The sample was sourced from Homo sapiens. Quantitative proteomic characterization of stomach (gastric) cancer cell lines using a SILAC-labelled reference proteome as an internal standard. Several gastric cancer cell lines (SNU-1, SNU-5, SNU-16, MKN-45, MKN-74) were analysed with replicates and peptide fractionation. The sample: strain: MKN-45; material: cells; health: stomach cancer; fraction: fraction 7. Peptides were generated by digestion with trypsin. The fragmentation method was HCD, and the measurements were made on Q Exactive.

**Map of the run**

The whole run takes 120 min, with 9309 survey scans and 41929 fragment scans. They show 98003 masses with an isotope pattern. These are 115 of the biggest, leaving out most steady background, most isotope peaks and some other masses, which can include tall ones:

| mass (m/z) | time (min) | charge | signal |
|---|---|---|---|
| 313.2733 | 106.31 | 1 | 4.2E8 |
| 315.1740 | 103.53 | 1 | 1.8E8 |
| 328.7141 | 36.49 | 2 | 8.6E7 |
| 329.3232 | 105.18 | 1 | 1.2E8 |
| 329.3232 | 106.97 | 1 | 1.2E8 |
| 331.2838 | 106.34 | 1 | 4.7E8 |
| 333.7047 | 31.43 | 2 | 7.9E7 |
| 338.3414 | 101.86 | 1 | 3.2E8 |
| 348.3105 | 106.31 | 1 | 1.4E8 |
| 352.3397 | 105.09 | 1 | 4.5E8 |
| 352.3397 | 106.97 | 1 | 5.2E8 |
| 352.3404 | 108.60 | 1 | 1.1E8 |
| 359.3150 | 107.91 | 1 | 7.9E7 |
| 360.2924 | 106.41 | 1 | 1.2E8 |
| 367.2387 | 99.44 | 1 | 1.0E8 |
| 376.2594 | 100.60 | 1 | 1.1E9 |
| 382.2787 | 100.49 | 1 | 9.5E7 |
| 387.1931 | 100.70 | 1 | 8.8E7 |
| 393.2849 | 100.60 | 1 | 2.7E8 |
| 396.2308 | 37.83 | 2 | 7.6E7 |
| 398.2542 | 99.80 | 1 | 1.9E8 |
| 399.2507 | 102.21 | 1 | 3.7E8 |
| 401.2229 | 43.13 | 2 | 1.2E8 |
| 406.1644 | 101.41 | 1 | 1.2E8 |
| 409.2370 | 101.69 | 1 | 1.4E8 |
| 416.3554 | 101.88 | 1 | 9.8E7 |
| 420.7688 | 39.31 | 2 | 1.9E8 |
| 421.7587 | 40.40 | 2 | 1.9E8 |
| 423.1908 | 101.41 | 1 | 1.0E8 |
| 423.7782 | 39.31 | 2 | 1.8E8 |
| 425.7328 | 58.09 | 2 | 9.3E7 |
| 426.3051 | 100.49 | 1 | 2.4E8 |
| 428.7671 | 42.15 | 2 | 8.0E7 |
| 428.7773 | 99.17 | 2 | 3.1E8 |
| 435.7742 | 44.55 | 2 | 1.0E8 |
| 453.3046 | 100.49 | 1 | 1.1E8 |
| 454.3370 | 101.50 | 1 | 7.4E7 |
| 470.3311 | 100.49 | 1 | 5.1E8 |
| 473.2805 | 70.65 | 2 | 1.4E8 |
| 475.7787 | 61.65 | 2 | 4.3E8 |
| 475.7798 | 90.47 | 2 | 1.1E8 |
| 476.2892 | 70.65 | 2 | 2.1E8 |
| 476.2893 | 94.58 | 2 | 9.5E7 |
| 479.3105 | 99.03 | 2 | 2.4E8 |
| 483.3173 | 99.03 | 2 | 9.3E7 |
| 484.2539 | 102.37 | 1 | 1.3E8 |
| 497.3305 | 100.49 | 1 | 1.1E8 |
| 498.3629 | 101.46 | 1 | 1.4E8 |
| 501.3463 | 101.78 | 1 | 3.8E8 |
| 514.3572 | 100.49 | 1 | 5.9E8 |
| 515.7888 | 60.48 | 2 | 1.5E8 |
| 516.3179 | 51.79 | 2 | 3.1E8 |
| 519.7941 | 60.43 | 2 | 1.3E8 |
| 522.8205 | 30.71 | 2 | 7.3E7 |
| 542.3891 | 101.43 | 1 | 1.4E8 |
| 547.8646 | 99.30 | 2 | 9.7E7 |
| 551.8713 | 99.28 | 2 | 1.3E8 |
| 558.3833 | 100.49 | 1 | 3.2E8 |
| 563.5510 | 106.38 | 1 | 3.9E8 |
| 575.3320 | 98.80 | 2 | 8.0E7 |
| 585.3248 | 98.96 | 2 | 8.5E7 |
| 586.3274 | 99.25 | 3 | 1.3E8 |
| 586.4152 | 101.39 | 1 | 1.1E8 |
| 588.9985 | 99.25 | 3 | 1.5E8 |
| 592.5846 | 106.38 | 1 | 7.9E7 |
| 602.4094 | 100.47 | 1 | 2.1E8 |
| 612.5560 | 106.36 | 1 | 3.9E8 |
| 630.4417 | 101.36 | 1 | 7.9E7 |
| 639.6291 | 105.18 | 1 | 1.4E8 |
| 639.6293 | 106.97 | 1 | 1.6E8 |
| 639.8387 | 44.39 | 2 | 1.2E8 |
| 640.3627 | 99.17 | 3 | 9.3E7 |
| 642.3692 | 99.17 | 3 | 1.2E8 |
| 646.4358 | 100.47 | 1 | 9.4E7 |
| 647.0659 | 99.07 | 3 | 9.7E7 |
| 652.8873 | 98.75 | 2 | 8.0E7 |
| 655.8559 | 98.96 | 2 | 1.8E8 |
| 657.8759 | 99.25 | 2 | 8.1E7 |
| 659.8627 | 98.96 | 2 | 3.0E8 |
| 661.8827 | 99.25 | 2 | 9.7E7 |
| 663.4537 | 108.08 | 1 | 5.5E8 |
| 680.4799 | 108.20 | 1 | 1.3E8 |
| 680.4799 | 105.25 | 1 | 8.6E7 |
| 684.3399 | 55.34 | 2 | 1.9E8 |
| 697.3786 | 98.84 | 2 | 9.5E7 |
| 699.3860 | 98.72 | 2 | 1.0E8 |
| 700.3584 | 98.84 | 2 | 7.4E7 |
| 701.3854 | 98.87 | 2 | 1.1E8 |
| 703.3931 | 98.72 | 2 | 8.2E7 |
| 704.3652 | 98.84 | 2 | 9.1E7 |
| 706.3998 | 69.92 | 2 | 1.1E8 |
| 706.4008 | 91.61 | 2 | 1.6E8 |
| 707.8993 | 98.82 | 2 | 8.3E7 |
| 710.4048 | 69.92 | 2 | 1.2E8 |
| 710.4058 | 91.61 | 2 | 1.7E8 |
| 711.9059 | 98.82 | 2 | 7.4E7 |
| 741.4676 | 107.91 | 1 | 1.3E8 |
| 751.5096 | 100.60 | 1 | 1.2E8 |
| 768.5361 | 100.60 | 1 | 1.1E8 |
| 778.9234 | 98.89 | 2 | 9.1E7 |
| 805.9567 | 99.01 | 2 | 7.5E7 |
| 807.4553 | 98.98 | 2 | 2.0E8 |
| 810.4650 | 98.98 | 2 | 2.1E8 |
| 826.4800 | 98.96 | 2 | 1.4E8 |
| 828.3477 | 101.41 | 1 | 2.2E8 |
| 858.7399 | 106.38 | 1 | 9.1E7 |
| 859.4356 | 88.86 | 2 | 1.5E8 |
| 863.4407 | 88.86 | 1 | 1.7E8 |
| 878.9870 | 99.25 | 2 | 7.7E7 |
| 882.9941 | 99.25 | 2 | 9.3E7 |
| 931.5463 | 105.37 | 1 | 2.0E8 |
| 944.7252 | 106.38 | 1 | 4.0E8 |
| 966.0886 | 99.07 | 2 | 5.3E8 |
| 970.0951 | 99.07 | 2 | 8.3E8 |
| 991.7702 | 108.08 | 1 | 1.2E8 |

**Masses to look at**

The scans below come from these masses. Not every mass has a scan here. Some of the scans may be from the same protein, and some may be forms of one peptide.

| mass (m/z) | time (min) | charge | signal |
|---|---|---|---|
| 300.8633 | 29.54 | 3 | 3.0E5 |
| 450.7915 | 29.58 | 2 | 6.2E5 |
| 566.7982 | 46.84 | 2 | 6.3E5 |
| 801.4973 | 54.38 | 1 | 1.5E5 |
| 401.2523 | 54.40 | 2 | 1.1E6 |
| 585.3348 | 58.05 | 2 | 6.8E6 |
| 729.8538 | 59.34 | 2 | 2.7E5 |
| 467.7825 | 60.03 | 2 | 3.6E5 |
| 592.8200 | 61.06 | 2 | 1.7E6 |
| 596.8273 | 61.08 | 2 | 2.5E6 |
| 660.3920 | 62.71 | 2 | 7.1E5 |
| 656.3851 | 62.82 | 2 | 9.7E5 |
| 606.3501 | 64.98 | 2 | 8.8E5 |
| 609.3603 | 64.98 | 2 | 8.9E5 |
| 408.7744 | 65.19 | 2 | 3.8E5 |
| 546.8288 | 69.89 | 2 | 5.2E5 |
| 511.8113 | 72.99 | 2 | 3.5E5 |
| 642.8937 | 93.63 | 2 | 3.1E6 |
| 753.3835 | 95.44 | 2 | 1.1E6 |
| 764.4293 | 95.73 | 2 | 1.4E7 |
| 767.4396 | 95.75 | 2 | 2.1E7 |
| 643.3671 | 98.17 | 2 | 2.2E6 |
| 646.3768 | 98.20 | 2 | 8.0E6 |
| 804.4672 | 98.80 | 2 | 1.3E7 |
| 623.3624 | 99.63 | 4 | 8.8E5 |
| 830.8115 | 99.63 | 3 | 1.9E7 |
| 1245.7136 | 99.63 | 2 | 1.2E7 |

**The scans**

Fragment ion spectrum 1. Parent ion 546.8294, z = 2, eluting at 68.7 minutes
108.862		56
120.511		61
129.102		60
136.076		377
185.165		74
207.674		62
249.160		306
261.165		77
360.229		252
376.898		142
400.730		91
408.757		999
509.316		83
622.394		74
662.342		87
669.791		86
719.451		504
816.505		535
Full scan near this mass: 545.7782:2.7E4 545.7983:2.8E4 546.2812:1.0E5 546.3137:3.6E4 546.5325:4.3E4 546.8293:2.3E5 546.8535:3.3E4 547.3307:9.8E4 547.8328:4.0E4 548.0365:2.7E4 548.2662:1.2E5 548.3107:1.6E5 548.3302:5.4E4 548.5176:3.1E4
Assigned peaks: 509.32 y(4), 622.39 y(5), 719.45 y(6), 360.23 y(6) 2+, 816.51 y(7), 408.76 y(7) 2+, 249.16 a(2), 136.08 imm. Y
Possible sequences: {"LYPPLNTIR[Label:13C(6)]": "very strong"}

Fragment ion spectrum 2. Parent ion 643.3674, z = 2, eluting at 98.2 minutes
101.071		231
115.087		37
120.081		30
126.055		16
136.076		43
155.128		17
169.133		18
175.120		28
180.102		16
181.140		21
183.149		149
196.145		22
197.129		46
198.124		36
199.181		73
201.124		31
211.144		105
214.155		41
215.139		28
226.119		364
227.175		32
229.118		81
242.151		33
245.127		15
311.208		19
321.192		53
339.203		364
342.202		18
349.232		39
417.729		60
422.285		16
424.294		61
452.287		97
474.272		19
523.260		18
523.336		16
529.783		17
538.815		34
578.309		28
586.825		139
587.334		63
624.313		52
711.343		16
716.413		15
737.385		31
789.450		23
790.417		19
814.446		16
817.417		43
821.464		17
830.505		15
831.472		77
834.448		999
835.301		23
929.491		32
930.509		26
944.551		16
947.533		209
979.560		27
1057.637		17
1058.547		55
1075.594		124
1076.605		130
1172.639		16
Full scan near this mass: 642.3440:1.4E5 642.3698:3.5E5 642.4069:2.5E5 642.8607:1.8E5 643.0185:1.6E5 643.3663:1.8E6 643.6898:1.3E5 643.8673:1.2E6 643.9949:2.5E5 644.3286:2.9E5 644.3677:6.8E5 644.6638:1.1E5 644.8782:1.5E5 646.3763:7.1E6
Assigned peaks: 175.12 y(1), 523.26 y(4), 624.31 y(5), 737.39 y(6), 834.45 y(7), 417.73 y(7) 2+, 947.53 y(8), 474.27 y(8) 2+, 1075.59 y(9), 1172.64 y(10), 586.83 y(10) 2+, 211.14 b(2), 339.20 b(3), 452.29 b(4), 245.13 y(2)-NH3, 817.42 y(7)-NH3, 930.51 y(8)-NH3, 1058.55 y(9)-NH3, 529.78 y(9)-NH3 2+, 578.31 y(10)-NH3 2+, 321.19 b(3)-H2O, 183.15 a(2), 311.21 a(3), 424.29 a(4), 197.13 int IT-H2O, 198.12 int PQ-CO, 214.16 int QL-CO, 215.14 int IT, 226.12 int PQ, 242.15 int QL, 101.07 imm. Q, 120.08 imm. F, 1076.61 y(9) 13C
Possible sequences: {"LPQLPITNFSR": "very strong"}

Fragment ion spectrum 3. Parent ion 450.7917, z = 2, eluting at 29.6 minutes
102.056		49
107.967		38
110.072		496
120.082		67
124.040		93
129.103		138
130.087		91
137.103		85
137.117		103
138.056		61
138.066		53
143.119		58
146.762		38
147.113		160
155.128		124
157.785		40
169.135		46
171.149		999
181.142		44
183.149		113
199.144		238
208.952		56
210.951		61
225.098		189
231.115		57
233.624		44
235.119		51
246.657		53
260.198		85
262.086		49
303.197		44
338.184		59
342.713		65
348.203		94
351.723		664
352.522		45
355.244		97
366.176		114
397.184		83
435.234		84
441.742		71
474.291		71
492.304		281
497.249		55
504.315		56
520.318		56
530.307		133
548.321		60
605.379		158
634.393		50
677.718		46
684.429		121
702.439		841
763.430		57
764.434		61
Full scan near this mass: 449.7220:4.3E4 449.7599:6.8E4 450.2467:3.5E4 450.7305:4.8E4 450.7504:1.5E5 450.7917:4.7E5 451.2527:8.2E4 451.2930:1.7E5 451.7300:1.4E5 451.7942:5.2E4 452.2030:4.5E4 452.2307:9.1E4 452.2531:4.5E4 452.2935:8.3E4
Assigned peaks: 155.13 y(1), 355.24 y(3), 492.30 y(4), 246.66 y(4) 2+, 303.20 y(5) 2+, 702.44 y(6), 351.72 y(6) 2+, 199.14 b(2), 137.12 y(1)-H2O, 474.29 y(4)-H2O, 684.43 y(6)-H2O, 171.15 a(2), 225.10 int HS, 338.18 int LHS, 348.20 int PLH, 435.23 int PLHS, 548.32 int PLHSL, 110.07 imm. H
Possible sequences: {"VVPLHSLK[Label:13C(6)15N(2)]": "very strong"}

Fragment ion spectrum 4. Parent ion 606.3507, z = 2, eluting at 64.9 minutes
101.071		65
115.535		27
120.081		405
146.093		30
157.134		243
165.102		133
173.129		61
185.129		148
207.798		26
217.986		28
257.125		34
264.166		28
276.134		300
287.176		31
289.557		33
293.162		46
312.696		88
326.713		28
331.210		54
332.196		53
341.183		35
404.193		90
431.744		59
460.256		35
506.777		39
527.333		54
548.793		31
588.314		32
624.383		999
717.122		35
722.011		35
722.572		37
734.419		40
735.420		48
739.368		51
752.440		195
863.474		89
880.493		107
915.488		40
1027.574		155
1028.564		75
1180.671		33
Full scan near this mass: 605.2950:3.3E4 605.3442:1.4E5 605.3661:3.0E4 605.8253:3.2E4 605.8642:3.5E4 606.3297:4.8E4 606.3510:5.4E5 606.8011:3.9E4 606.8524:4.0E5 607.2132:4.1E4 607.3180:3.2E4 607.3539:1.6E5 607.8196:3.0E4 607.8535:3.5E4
Assigned peaks: 331.21 y(3), 527.33 y(5), 264.17 y(5) 2+, 624.38 y(6), 312.70 y(6) 2+, 752.44 y(7), 880.49 y(8), 1027.57 y(9), 185.13 b(2), 332.20 b(3), 460.26 b(4), 588.31 b(5), 735.42 y(7)-NH3, 863.47 b(8)-H2O, 157.13 a(2), 257.13 int QQ, 276.13 int FQ, 404.19 int FQQ, 101.07 imm. Q, 120.08 imm. F
Possible sequences: {"AIFQQPPVGVR": "very strong"}

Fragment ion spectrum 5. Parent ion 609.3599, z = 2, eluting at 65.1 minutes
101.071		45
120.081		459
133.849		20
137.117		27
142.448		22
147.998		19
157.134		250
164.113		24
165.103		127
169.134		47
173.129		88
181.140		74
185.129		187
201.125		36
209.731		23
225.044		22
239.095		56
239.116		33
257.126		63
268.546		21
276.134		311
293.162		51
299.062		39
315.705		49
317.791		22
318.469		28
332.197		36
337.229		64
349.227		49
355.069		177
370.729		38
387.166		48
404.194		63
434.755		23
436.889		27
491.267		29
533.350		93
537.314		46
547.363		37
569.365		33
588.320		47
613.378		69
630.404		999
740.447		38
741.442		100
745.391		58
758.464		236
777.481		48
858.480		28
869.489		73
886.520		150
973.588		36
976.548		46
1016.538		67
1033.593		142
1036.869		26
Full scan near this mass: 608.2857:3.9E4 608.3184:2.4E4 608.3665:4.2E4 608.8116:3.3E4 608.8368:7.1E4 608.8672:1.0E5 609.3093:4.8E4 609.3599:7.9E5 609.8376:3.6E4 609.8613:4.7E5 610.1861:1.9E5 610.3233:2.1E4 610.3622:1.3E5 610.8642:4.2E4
Compared with scan 4, this peptide measures about 6.02 Da heavier. The peaks in common include that scan's b(2), b(3) and b(5). Moved by the same mass, divided by the ion's charge: scan 4's y(3) to 337.23, y(5) to 533.35, y(6) to 630.40, y(6) 2+ to 315.71, y(7) to 758.46.
Assigned peaks: 181.14 y(1), 337.23 y(3), 533.35 y(5), 630.40 y(6), 315.71 y(6) 2+, 758.46 y(7), 886.52 y(8), 1033.59 y(9), 185.13 b(2), 332.20 b(3), 588.32 b(5), 164.11 y(1)-NH3, 613.38 y(6)-NH3, 741.44 y(7)-NH3, 869.49 y(8)-NH3, 157.13 a(2), 257.13 int QQ, 276.13 int FQ, 404.19 int FQQ, 101.07 imm. Q, 120.08 imm. F
Possible sequences: {"AIFQQPPVGVR[Label:13C(6)]": "very strong"}

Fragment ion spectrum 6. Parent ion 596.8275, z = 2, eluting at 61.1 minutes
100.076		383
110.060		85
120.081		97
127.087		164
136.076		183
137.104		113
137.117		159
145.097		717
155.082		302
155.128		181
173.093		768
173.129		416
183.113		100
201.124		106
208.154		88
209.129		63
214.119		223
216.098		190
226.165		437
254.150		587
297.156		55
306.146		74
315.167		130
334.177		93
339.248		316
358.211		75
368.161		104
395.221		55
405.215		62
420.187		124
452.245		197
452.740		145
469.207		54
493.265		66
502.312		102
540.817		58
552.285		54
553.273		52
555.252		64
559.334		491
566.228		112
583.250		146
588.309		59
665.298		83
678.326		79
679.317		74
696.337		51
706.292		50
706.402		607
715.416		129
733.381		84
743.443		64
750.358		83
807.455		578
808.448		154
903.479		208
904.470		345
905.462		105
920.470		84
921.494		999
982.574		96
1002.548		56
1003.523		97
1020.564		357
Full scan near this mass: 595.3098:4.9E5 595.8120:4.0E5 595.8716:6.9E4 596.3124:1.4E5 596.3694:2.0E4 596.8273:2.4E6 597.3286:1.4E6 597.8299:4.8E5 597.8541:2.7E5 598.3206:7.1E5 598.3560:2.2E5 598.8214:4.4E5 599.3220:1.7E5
Assigned peaks: 155.13 y(1), 226.17 y(2), 339.25 y(3), 502.31 y(4), 559.33 y(5), 706.40 y(6), 807.46 y(7), 921.49 y(8), 1020.56 y(9), 173.09 b(2), 137.12 y(1)-H2O, 208.15 y(2)-H2O, 395.22 y(7)-H2O 2+, 903.48 y(8)-H2O, 904.47 y(8)-NH3, 452.25 y(8)-H2O 2+, 452.74 y(8)-NH3 2+, 1002.55 y(9)-H2O, 155.08 b(2)-H2O, 254.15 b(3)-H2O, 145.10 a(2), 588.31 precursor-NH3 2+, 173.13 int TV-CO, 183.11 int TV-H2O, 201.12 int TV, 214.12 int VN, 216.10 int NT, 297.16 int TVN-H2O, 306.15 int TFG, 315.17 int TVN, 334.18 int GYI, 368.16 int FGY, 405.22 int GYIA, 420.19 int NTFG, 469.21 int TFGY, 120.08 imm. F, 136.08 imm. Y
Possible sequences: {"ATVNTFGYIAK[Label:13C(6)15N(2)]": "very strong"}

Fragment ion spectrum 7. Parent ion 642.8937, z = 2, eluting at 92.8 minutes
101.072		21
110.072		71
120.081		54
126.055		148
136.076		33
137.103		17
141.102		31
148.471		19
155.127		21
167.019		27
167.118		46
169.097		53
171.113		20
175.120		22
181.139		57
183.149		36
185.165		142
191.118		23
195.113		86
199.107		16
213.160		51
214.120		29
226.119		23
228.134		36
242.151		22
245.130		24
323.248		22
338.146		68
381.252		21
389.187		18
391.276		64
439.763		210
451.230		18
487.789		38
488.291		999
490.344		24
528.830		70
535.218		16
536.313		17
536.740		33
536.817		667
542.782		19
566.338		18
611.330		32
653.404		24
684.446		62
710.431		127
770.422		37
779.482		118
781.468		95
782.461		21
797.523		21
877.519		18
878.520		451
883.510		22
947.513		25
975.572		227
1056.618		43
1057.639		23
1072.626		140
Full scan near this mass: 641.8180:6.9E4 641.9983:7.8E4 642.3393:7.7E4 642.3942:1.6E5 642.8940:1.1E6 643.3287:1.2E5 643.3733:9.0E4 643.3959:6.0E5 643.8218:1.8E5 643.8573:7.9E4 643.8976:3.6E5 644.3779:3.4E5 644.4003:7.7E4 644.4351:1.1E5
Assigned peaks: 181.14 y(1), 391.28 y(3), 490.34 y(4), 653.40 y(5), 710.43 y(6), 781.47 y(7), 878.52 y(8), 439.76 y(8) 2+, 975.57 y(9), 488.29 y(9) 2+, 1072.63 y(10), 536.82 y(10) 2+, 213.16 b(2), 185.17 a(2), 141.10 int PA-CO, 167.12 int PP-CO, 169.10 int PA, 195.11 int PP, 226.12 int PAG, 136.08 imm. Y
Possible sequences: {"VLPPPAGYVPIR[Label:13C(6)]": "very strong"}

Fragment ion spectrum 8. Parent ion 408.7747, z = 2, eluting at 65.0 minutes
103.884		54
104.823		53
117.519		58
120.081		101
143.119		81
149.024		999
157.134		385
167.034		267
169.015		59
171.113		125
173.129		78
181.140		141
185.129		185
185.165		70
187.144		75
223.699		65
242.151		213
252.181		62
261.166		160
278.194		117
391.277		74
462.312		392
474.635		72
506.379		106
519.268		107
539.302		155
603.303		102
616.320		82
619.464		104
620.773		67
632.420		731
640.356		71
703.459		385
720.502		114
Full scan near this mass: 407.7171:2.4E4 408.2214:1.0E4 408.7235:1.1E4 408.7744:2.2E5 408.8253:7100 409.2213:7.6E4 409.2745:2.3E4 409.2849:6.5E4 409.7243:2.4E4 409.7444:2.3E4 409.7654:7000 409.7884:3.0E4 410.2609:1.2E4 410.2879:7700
Assigned peaks: 181.14 y(1), 278.19 y(2), 391.28 y(3), 462.31 y(4), 632.42 y(6), 703.46 y(7), 185.13 b(2), 242.15 b(3), 261.17 y(2)-NH3, 157.13 a(2), 143.12 int GL-CO, 171.11 int GL
Possible sequences: {"LAGLALPR[Label:13C(6)]": "very strong"}

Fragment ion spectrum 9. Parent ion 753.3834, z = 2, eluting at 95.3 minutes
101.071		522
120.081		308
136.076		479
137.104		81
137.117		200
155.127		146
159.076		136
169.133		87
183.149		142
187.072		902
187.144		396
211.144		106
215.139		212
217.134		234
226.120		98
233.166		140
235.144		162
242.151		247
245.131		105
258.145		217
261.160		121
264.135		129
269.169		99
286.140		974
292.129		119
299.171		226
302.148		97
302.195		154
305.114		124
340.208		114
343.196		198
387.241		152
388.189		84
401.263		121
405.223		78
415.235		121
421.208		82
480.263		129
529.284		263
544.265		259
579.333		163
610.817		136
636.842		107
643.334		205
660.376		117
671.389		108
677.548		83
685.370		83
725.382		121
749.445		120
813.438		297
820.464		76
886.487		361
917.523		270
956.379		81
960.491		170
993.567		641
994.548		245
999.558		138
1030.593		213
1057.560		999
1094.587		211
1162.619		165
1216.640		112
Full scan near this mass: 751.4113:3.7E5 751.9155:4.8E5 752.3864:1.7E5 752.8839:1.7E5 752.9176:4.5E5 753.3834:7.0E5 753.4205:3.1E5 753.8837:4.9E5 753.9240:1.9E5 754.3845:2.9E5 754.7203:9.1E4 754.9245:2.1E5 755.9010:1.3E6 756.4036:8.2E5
Assigned peaks: 155.13 y(1), 269.17 y(2), 340.21 y(3), 544.27 y(5), 643.33 y(6), 813.44 y(8), 1057.56 y(10), 529.28 y(10) 2+, 610.82 y(11) 2+, 187.07 b(2), 286.14 b(3), 137.12 y(1)-H2O, 480.26 y(5)-CH4SO, 579.33 y(6)-CH4SO, 749.45 y(8)-CH4SO, 993.57 y(10)-CH4SO, 159.08 a(2), 258.15 a(3), 217.13 int PF-CO, 245.13 int PF, 302.15 int PFG, 415.24 int PFGI, 120.08 imm. F, 136.08 imm. Y
Possible sequences: {"GEVYPFGIVGM[Oxidation]ANK[Label:13C(6)15N(2)]": "very strong"}

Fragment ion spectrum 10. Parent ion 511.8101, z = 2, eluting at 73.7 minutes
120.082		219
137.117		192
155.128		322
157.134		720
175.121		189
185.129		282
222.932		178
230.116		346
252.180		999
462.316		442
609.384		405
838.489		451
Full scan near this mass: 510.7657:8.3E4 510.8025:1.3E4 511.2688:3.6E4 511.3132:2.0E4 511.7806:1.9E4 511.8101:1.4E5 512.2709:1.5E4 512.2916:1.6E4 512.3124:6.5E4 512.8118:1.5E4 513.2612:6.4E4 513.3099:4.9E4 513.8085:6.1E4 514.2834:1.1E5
Assigned peaks: 155.13 y(1), 252.18 y(2), 462.32 y(4), 609.38 y(5), 838.49 y(7), 185.13 b(2), 137.12 y(1)-H2O, 157.13 a(2), 230.12 int TQ, 120.08 imm. F
Possible sequences: {"ALTQFPLPK[Label:13C(6)15N(2)]": "very strong"}

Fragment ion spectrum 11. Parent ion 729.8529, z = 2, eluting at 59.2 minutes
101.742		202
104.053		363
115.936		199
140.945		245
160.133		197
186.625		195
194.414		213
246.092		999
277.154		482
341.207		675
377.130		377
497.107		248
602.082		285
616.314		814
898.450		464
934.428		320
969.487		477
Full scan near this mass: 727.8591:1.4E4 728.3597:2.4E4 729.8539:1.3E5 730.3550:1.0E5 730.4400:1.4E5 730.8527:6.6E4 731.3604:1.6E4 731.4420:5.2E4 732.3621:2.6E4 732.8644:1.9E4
Assigned peaks: 616.31 y(6), 898.45 y(9), 969.49 y(10), 246.09 b(2), 377.13 b(3), 104.05 imm. M
Possible sequences: {"MNMLAGPQPYGGSK[Label:13C(6)15N(2)]": "strong"}

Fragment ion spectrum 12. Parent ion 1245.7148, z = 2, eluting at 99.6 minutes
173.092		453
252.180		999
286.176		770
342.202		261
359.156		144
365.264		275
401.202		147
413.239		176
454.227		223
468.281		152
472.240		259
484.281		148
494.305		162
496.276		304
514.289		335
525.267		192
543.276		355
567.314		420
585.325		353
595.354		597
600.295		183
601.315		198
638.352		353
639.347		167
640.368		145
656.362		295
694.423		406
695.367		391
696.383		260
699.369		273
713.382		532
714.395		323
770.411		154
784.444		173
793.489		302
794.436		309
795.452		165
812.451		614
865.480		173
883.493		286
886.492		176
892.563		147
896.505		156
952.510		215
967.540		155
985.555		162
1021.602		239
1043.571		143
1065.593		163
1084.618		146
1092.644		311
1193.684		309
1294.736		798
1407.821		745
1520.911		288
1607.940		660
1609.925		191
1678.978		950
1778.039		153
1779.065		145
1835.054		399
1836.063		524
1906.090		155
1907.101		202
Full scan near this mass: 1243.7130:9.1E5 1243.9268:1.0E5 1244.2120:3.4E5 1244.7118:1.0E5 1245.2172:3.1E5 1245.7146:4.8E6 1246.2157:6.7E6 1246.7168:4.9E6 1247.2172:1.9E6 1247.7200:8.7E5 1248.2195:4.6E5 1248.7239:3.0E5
Assigned peaks: 252.18 y(2), 365.26 y(3), 494.31 y(4), 595.35 y(5), 694.42 y(6), 793.49 y(7), 892.56 y(8), 1021.60 y(9), 1092.64 y(10), 1193.68 y(11), 1294.74 y(12), 1407.82 y(13), 1520.91 y(14), 1607.94 y(15), 1678.98 y(16), 1778.04 y(17), 1835.05 y(18), 1906.09 y(19), 173.09 b(2), 286.18 b(3), 514.29 b(5), 585.33 b(6), 656.36 b(7), 713.38 b(8), 812.45 b(9), 883.49 b(10), 496.28 b(5)-H2O, 567.31 b(6)-H2O, 638.35 b(7)-H2O, 695.37 b(8)-H2O, 794.44 b(9)-H2O, 865.48 b(10)-H2O, 952.51 b(11)-H2O, 1065.59 b(12)-H2O, 342.20 int LLD, 401.20 int TAEV, 413.24 int ALLD, 1836.06 y(18) 13C, 1907.10 y(19) 13C
Possible sequences: {"TALLDAAGVASLLTTAEVVVTEIPK[Label:13C(6)15N(2)]": "very strong"}

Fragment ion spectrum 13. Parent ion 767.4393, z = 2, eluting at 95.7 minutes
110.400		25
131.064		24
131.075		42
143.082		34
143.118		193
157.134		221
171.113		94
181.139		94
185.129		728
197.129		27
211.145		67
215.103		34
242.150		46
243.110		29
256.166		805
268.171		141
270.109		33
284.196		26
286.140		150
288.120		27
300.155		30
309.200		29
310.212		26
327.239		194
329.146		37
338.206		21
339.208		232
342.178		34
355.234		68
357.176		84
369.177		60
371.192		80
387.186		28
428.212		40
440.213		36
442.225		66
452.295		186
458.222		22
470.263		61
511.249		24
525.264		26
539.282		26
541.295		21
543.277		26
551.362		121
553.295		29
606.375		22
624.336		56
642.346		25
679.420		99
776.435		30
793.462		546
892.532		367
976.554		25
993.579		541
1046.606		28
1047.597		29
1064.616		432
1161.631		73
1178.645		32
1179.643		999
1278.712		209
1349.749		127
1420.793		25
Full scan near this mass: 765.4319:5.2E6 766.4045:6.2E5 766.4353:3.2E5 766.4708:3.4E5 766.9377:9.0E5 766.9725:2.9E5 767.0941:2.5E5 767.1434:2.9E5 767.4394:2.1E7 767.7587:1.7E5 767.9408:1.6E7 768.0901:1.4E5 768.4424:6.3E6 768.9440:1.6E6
Assigned peaks: 181.14 y(1), 268.17 y(2), 339.21 y(3), 452.30 y(4), 551.36 y(5), 679.42 y(6), 793.46 y(7), 892.53 y(8), 993.58 y(9), 1064.62 y(10), 1179.64 y(11), 1278.71 y(12), 1349.75 y(13), 1420.79 y(14), 185.13 b(2), 256.17 b(3), 355.23 b(4), 470.26 b(5), 541.30 b(6), 642.35 b(7), 776.44 y(7)-NH3, 976.55 y(9)-NH3, 1046.61 y(10)-H2O, 1047.60 y(10)-NH3, 1161.63 y(11)-H2O, 624.34 b(7)-H2O, 1178.65 b(12)-NH3, 157.13 a(2), 327.24 a(4), 143.08 int AA, 143.12 int AV-CO, 171.11 int AV, 215.10 int VD, 242.15 int AAV, 243.11 int NQ, 270.11 int DAT-H2O, 284.20 int VLA, 286.14 int AVD, 288.12 int DAT, 342.18 int VNQ, 357.18 int AAVD, 387.19 int VDAT
Possible sequences: {"LAAVDATVNQVLASR[Label:13C(6)]": "very strong"}

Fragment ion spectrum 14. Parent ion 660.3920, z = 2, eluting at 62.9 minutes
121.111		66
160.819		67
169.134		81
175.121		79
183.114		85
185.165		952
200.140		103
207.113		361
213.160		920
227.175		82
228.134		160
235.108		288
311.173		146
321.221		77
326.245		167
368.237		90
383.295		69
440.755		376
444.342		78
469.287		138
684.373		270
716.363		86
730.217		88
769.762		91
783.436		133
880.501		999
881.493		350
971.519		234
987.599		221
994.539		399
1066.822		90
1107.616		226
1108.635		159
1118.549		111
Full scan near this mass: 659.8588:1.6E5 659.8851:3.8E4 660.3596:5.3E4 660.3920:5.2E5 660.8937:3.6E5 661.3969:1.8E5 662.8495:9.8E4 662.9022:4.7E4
Assigned peaks: 469.29 y(4), 684.37 y(6), 783.44 y(7), 880.50 y(8), 440.76 y(8) 2+, 994.54 y(9), 1107.62 y(10), 213.16 b(2), 326.25 b(3), 185.17 a(2), 200.14 int LN-CO, 227.18 int IL, 228.13 int LN, 311.17 int NPV
Possible sequences: {"VILNPVNTNLSK[Label:13C(6)15N(2)]": "very strong"}

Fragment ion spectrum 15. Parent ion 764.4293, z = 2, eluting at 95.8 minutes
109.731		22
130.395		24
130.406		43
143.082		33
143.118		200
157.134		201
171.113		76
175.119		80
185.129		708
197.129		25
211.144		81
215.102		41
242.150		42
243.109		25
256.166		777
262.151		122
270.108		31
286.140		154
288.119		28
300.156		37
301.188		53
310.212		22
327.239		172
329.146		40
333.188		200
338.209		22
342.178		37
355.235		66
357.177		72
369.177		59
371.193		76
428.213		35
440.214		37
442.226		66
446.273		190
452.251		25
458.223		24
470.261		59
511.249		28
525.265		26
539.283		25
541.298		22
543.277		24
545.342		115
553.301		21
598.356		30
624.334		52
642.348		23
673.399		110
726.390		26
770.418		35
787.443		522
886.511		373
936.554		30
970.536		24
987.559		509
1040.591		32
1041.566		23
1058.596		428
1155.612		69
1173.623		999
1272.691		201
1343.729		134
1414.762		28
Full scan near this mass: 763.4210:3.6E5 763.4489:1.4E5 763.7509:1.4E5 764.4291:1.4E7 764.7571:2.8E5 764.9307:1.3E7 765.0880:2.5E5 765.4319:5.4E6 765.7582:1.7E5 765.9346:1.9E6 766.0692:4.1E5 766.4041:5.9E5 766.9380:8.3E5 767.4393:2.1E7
Against scan 13, the neutral mass is about 6.02 Da lighter. Shared peaks include scan 13's b(2), b(3), b(4), b(5), b(6) and b(7). Moved by the same mass: scan 13's y(1) to 175.12, y(2) to 262.15, y(3) to 333.19, y(4) to 446.27, y(5) to 545.34.
Assigned peaks: 175.12 y(1), 262.15 y(2), 333.19 y(3), 446.27 y(4), 545.34 y(5), 673.40 y(6), 787.44 y(7), 886.51 y(8), 987.56 y(9), 1058.60 y(10), 1173.62 y(11), 1272.69 y(12), 1343.73 y(13), 1414.76 y(14), 185.13 b(2), 256.17 b(3), 355.24 b(4), 470.26 b(5), 541.30 b(6), 642.35 b(7), 770.42 y(7)-NH3, 970.54 y(9)-NH3, 1040.59 y(10)-H2O, 1041.57 y(10)-NH3, 1155.61 y(11)-H2O, 452.25 b(5)-H2O, 624.33 b(7)-H2O, 157.13 a(2), 327.24 a(4), 143.08 int AA, 143.12 int AV-CO, 171.11 int AV, 215.10 int VD, 242.15 int AAV, 243.11 int NQ, 270.11 int DAT-H2O, 286.14 int AVD, 288.12 int DAT, 342.18 int VNQ, 357.18 int AAVD
Possible sequences: {"LAAVDATVNQVLASR": "very strong"}

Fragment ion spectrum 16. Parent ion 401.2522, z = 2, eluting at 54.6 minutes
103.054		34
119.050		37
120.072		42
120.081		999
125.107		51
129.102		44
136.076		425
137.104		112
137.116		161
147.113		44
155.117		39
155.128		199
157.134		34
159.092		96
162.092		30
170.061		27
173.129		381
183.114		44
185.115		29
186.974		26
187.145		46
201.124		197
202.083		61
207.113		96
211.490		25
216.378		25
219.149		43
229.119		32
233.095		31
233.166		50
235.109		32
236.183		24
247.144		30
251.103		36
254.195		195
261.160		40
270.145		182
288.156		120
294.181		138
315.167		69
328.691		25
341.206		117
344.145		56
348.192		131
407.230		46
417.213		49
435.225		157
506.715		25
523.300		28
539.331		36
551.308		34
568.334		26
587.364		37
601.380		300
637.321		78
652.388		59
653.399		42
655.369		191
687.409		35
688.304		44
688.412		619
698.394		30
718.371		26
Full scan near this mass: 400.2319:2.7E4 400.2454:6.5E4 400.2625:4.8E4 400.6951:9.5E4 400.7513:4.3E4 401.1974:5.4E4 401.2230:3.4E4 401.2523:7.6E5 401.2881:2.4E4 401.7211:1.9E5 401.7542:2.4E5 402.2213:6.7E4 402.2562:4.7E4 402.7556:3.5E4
Assigned peaks: 155.13 y(1), 254.20 y(2), 601.38 y(5), 688.41 y(6), 201.12 b(2), 288.16 b(3), 137.12 y(1)-H2O, 236.18 y(2)-H2O, 183.11 b(2)-H2O, 270.15 b(3)-H2O, 173.13 a(2), 219.15 int FV-CO, 233.17 int LF-CO, 247.14 int FV, 261.16 int LF, 348.19 int SLF, 435.23 int SSLF, 120.08 imm. F
Possible sequences: {"LSSLFVK[Label:13C(6)15N(2)]": "strong"}

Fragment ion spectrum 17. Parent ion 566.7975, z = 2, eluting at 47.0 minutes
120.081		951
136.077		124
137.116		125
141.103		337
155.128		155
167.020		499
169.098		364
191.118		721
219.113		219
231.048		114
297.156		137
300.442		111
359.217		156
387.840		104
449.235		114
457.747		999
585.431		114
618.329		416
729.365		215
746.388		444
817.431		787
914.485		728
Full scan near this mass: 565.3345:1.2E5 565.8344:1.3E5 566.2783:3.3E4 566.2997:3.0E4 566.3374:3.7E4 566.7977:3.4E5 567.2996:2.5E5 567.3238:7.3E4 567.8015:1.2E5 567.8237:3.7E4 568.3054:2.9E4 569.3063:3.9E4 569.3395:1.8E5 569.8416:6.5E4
Assigned peaks: 155.13 y(1), 359.22 y(3), 618.33 y(6), 746.39 y(7), 817.43 y(8), 914.49 y(9), 457.75 y(9) 2+, 219.11 b(2), 137.12 y(1)-H2O, 729.37 y(7)-NH3, 449.24 y(9)-NH3 2+, 191.12 a(2), 141.10 int PA-CO, 169.10 int PA, 297.16 int PAQ, 120.08 imm. F
Possible sequences: {"AFPAQTASGFK[Label:13C(6)15N(2)]": "very strong"}

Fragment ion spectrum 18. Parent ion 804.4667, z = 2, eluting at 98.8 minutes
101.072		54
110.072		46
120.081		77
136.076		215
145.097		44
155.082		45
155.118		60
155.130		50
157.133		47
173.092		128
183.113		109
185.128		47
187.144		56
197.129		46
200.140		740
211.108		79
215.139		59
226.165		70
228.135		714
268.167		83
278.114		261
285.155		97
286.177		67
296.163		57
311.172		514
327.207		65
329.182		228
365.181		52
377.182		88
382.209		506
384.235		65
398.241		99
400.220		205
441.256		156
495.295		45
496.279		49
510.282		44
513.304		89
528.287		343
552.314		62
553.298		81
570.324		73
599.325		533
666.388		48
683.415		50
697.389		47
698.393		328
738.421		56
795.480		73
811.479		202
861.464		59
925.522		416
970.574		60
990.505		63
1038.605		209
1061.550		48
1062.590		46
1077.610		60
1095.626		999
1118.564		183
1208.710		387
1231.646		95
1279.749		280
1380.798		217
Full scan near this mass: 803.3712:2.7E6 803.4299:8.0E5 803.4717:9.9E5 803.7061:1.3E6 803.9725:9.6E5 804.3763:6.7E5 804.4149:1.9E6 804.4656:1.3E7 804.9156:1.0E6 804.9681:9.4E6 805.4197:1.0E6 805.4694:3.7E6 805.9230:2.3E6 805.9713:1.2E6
Assigned peaks: 155.13 y(1), 226.17 y(2), 384.24 y(4), 441.26 y(5), 528.29 y(6), 599.33 y(7), 698.39 y(8), 811.48 y(9), 925.52 y(10), 1038.61 y(11), 1095.63 y(12), 1208.71 y(13), 1279.75 y(14), 1380.80 y(15), 228.14 b(2), 329.18 b(3), 400.22 b(4), 513.30 b(5), 570.32 b(6), 683.42 b(7), 510.28 y(6)-H2O, 1077.61 y(12)-H2O, 211.11 b(2)-NH3, 311.17 b(3)-H2O, 382.21 b(4)-H2O, 495.30 b(5)-H2O, 496.28 b(5)-NH3, 552.31 b(6)-H2O, 553.30 b(6)-NH3, 666.39 b(7)-NH3, 200.14 a(2), 145.10 int TA-CO, 155.08 int TA-H2O, 157.13 int AL-CO, 173.09 int TA, 185.13 int AL, 187.14 int LT-CO, 197.13 int LT-H2O, 215.14 int LT, 268.17 int LTA-H2O, 285.16 int GLN, 286.18 int LTA, 398.24 int LGLN
Possible sequences: {"NLTALGLNLVASGGTAK[Label:13C(6)15N(2)]": "very strong"}

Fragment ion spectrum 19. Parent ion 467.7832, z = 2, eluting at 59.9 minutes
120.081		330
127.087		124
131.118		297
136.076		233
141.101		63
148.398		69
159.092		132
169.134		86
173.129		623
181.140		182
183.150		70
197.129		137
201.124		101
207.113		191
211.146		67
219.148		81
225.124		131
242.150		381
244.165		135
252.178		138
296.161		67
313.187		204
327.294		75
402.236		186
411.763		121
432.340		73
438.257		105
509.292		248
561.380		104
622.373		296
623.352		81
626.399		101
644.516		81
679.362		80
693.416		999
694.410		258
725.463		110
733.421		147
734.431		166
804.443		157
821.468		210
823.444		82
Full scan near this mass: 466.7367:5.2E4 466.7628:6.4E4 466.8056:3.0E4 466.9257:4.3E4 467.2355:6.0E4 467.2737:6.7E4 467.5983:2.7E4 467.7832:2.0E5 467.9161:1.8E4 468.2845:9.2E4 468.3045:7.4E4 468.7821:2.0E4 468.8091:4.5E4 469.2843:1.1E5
Assigned peaks: 181.14 y(1), 252.18 y(2), 438.26 y(3), 509.29 y(4), 622.37 y(5), 693.42 y(6), 821.47 y(7), 242.15 b(2), 313.19 b(3), 804.44 y(7)-NH3, 225.12 b(2)-NH3, 296.16 b(3)-NH3, 159.09 imm. W
Possible sequences: {"IQAIAWAR[Label:13C(6)]": "very strong"}

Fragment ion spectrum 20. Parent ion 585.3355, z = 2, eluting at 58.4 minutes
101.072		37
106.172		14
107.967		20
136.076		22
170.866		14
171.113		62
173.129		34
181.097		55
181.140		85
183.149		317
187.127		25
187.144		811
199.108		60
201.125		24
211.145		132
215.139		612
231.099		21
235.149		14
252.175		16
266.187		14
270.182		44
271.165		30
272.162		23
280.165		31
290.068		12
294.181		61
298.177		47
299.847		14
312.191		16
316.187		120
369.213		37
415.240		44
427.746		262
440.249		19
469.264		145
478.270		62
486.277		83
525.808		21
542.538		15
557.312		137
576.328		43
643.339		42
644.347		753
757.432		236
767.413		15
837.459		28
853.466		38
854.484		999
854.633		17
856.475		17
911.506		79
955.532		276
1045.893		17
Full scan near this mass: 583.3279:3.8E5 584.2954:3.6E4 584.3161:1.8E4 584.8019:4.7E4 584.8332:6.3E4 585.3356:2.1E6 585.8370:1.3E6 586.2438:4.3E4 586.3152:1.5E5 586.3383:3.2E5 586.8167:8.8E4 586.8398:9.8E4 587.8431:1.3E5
Assigned peaks: 181.14 y(1), 252.18 y(2), 415.24 y(3), 486.28 y(4), 557.31 y(5), 644.35 y(6), 757.43 y(7), 854.48 y(8), 427.75 y(8) 2+, 955.53 y(9), 478.27 y(9) 2+, 215.14 b(2), 316.19 b(3), 235.15 y(2)-NH3, 837.46 y(8)-NH3, 469.26 y(9)-H2O 2+, 525.81 y(10)-H2O 2+, 298.18 b(3)-H2O, 187.14 a(2), 576.33 precursor-H2O 2+, 171.11 int TP-CO, 173.13 int IS-CO, 181.10 int TP-H2O, 183.15 int PI-CO, 199.11 int TP, 201.13 int IS, 211.15 int PI, 272.16 int ISA, 294.18 int LTP-H2O, 312.19 int LTP, 369.21 int PISA, 440.25 int PISAA, 136.08 imm. Y
Possible sequences: {"TLTPISAAYAR[Label:13C(6)]": "very strong"}

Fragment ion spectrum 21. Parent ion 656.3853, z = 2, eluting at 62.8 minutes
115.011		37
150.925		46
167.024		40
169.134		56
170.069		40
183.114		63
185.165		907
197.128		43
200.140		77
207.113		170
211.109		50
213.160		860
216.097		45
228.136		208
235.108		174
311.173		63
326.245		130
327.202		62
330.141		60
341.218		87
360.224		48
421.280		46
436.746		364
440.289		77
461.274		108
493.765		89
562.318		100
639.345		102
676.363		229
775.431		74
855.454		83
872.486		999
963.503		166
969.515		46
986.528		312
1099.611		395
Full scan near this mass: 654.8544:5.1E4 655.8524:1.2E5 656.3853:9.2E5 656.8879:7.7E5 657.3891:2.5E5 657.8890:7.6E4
Relative to scan 14, the neutral mass is about 8.01 Da lighter. Recurring here: that scan's b(2) and b(3). Shifted by that mass, divided by the ion's charge: scan 14's y(4) to 461.27, y(6) to 676.36, y(7) to 775.43, y(8) to 872.49, y(8) 2+ to 436.75.
Assigned peaks: 461.27 y(4), 562.32 y(5), 676.36 y(6), 775.43 y(7), 872.49 y(8), 436.75 y(8) 2+, 986.53 y(9), 493.77 y(9) 2+, 1099.61 y(10), 213.16 b(2), 326.25 b(3), 440.29 b(4), 855.45 y(8)-NH3, 185.17 a(2), 169.13 int PV-CO, 197.13 int PV, 200.14 int LN-CO, 216.10 int NT, 228.14 int LN, 311.17 int NPV, 330.14 int NTN, 341.22 int ILN, 639.35 int PVNTNL
Possible sequences: {"VILNPVNTNLSK": "very strong"}

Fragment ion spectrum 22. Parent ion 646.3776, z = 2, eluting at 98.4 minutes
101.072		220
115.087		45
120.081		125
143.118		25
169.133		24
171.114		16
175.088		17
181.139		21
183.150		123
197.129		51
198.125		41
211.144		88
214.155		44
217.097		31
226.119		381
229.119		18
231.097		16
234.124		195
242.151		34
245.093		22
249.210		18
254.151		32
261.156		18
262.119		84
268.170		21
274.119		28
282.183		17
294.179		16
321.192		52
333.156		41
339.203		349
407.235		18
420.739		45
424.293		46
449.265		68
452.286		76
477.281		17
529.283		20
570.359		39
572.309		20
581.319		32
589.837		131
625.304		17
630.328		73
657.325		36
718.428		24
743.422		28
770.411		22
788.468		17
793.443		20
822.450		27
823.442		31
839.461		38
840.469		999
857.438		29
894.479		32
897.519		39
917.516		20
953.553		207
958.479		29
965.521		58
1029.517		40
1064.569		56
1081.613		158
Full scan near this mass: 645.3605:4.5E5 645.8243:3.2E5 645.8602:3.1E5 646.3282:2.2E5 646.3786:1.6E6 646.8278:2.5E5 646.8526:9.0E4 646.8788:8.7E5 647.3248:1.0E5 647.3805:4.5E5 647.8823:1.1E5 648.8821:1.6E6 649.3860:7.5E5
Against scan 2, this peptide measures about 6.02 Da heavier. The peaks in common include that scan's b(2), b(3) and b(4). Moved by the same mass: that scan's y(1) to 181.14, y(4) to 529.28, y(5) to 630.33, y(6) to 743.42, y(7) to 840.47.
Assigned peaks: 181.14 y(1), 268.17 y(2), 529.28 y(4), 630.33 y(5), 743.42 y(6), 840.47 y(7), 420.74 y(7) 2+, 953.55 y(8), 477.28 y(8) 2+, 1081.61 y(9), 589.84 y(10) 2+, 211.14 b(2), 339.20 b(3), 452.29 b(4), 822.45 y(7)-H2O, 823.44 y(7)-NH3, 581.32 y(10)-NH3 2+, 321.19 b(3)-H2O, 183.15 a(2), 424.29 a(4), 198.13 int PQ-CO, 214.16 int QL-CO, 226.12 int PQ, 234.12 int NF-CO, 242.15 int QL, 262.12 int NF, 101.07 imm. Q, 120.08 imm. F
Possible sequences: {"LPQLPITNFSR[Label:13C(6)]": "very strong"}

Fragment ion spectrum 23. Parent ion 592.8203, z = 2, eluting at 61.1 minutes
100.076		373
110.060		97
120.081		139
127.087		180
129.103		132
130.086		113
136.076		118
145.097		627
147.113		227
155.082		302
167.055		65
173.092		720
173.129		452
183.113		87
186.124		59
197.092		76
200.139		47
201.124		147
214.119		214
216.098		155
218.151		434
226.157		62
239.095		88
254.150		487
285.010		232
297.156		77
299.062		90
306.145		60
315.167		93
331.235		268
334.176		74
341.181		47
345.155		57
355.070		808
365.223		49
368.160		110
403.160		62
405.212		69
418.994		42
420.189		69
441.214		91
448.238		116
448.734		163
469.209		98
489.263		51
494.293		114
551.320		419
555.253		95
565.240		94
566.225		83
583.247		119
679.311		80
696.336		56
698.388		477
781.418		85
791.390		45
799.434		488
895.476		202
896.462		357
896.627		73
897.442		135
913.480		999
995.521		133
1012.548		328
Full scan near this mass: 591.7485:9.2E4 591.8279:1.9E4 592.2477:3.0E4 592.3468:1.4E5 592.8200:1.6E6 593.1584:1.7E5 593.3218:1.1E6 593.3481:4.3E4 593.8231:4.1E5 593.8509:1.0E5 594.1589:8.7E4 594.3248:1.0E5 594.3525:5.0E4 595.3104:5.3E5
Compared with scan 6, this peptide measures about 8.01 Da lighter. Shared peaks include that scan's b(2). Shifted by that mass: scan 6's y(1) to 147.11, y(2) to 218.15, y(3) to 331.24, y(5) to 551.32, y(6) to 698.39.
Assigned peaks: 147.11 y(1), 218.15 y(2), 331.24 y(3), 551.32 y(5), 698.39 y(6), 799.43 y(7), 913.48 y(8), 1012.55 y(9), 173.09 b(2), 129.10 y(1)-H2O, 130.09 y(1)-NH3, 200.14 y(2)-H2O, 201.12 y(2)-NH3, 341.18 y(6)-NH3 2+, 895.48 y(8)-H2O, 896.46 y(8)-NH3, 448.24 y(8)-H2O 2+, 448.73 y(8)-NH3 2+, 995.52 y(9)-NH3, 155.08 b(2)-H2O, 254.15 b(3)-H2O, 145.10 a(2), 186.12 int VN-CO, 214.12 int VN, 216.10 int NT, 297.16 int TVN-H2O, 306.15 int TFG, 315.17 int TVN, 334.18 int GYI, 368.16 int FGY, 405.21 int GYIA, 420.19 int NTFG, 469.21 int TFGY, 120.08 imm. F, 136.08 imm. Y
Possible sequences: {"ATVNTFGYIAK": "very strong"}

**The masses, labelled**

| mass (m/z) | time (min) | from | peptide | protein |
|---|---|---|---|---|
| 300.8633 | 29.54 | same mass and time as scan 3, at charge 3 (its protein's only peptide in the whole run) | VVPLHSLK[Label:13C(6)15N(2)] | PREP (rests on one peptide) |
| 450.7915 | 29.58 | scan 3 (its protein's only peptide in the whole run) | VVPLHSLK[Label:13C(6)15N(2)] | PREP (rests on one peptide) |
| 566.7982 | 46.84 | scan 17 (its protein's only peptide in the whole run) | AFPAQTASGFK[Label:13C(6)15N(2)] | BAIAP2 (rests on one peptide) |
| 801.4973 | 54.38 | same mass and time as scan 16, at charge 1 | LSSLFVK[Label:13C(6)15N(2)] | GCN1 |
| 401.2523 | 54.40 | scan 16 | LSSLFVK[Label:13C(6)15N(2)] | GCN1 |
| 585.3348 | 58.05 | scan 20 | TLTPISAAYAR[Label:13C(6)] | ATIC |
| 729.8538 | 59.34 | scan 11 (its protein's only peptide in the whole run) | MNMLAGPQPYGGSK[Label:13C(6)15N(2)] | TNKS1BP1 (rests on one peptide) |
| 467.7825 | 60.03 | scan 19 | IQAIAWAR[Label:13C(6)] | CTPS1 |
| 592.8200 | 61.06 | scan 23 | ATVNTFGYIAK | SF3B1 |
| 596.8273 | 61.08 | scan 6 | ATVNTFGYIAK[Label:13C(6)15N(2)] | SF3B1 |
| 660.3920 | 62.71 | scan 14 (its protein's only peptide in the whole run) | VILNPVNTNLSK[Label:13C(6)15N(2)] | KIF13B (rests on one peptide) |
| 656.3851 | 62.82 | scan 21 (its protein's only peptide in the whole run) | VILNPVNTNLSK | KIF13B (rests on one peptide) |
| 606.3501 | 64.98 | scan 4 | AIFQQPPVGVR | DHX30 |
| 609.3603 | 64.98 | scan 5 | AIFQQPPVGVR[Label:13C(6)] | DHX30 |
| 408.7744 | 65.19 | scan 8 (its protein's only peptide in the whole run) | LAGLALPR[Label:13C(6)] | DUSP23 (rests on one peptide) |
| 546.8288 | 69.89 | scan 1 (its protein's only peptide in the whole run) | LYPPLNTIR[Label:13C(6)] | ME1 (rests on one peptide) |
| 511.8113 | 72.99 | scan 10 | ALTQFPLPK[Label:13C(6)15N(2)] | DHX30 |
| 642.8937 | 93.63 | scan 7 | VLPPPAGYVPIR[Label:13C(6)] | SF3B1 |
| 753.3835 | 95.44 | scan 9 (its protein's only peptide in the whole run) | GEVYPFGIVGM[Oxidation]ANK[Label:13C(6)15N(2)] | CSDE1 (rests on one peptide) |
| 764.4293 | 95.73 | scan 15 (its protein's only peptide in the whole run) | LAAVDATVNQVLASR | PDIA6 (rests on one peptide) |
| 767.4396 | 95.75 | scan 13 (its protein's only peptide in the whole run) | LAAVDATVNQVLASR[Label:13C(6)] | PDIA6 (rests on one peptide) |
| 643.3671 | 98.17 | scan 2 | LPQLPITNFSR | FLNA |
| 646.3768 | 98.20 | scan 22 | LPQLPITNFSR[Label:13C(6)] | FLNA |
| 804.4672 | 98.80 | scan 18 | NLTALGLNLVASGGTAK[Label:13C(6)15N(2)] | ATIC |
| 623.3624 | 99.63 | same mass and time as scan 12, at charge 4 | TALLDAAGVASLLTTAEVVVTEIPK[Label:13C(6)15N(2)] | HSPD1 |
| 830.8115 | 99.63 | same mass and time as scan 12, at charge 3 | TALLDAAGVASLLTTAEVVVTEIPK[Label:13C(6)15N(2)] | HSPD1 |
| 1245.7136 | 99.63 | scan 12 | TALLDAAGVASLLTTAEVVVTEIPK[Label:13C(6)15N(2)] | HSPD1 |

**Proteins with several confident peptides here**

- Scans 4, 5 and 10: 2 peptides of ATP-dependent RNA helicase DHX30 (DHX30, Q7L2E3). These scans cover residues 238-246 and 715-725 of its 1194 residues.
- Scans 6, 7 and 23: 2 peptides of Splicing factor 3B subunit 1 (SF3B1, O75533). These scans cover residues 414-425 and 1076-1086 of its 1304 residues.
- Scans 18 and 20: 2 peptides of Bifunctional purine biosynthesis protein ATIC (ATIC, P31939). These scans cover residues 23-39 and 295-305 of its 592 residues.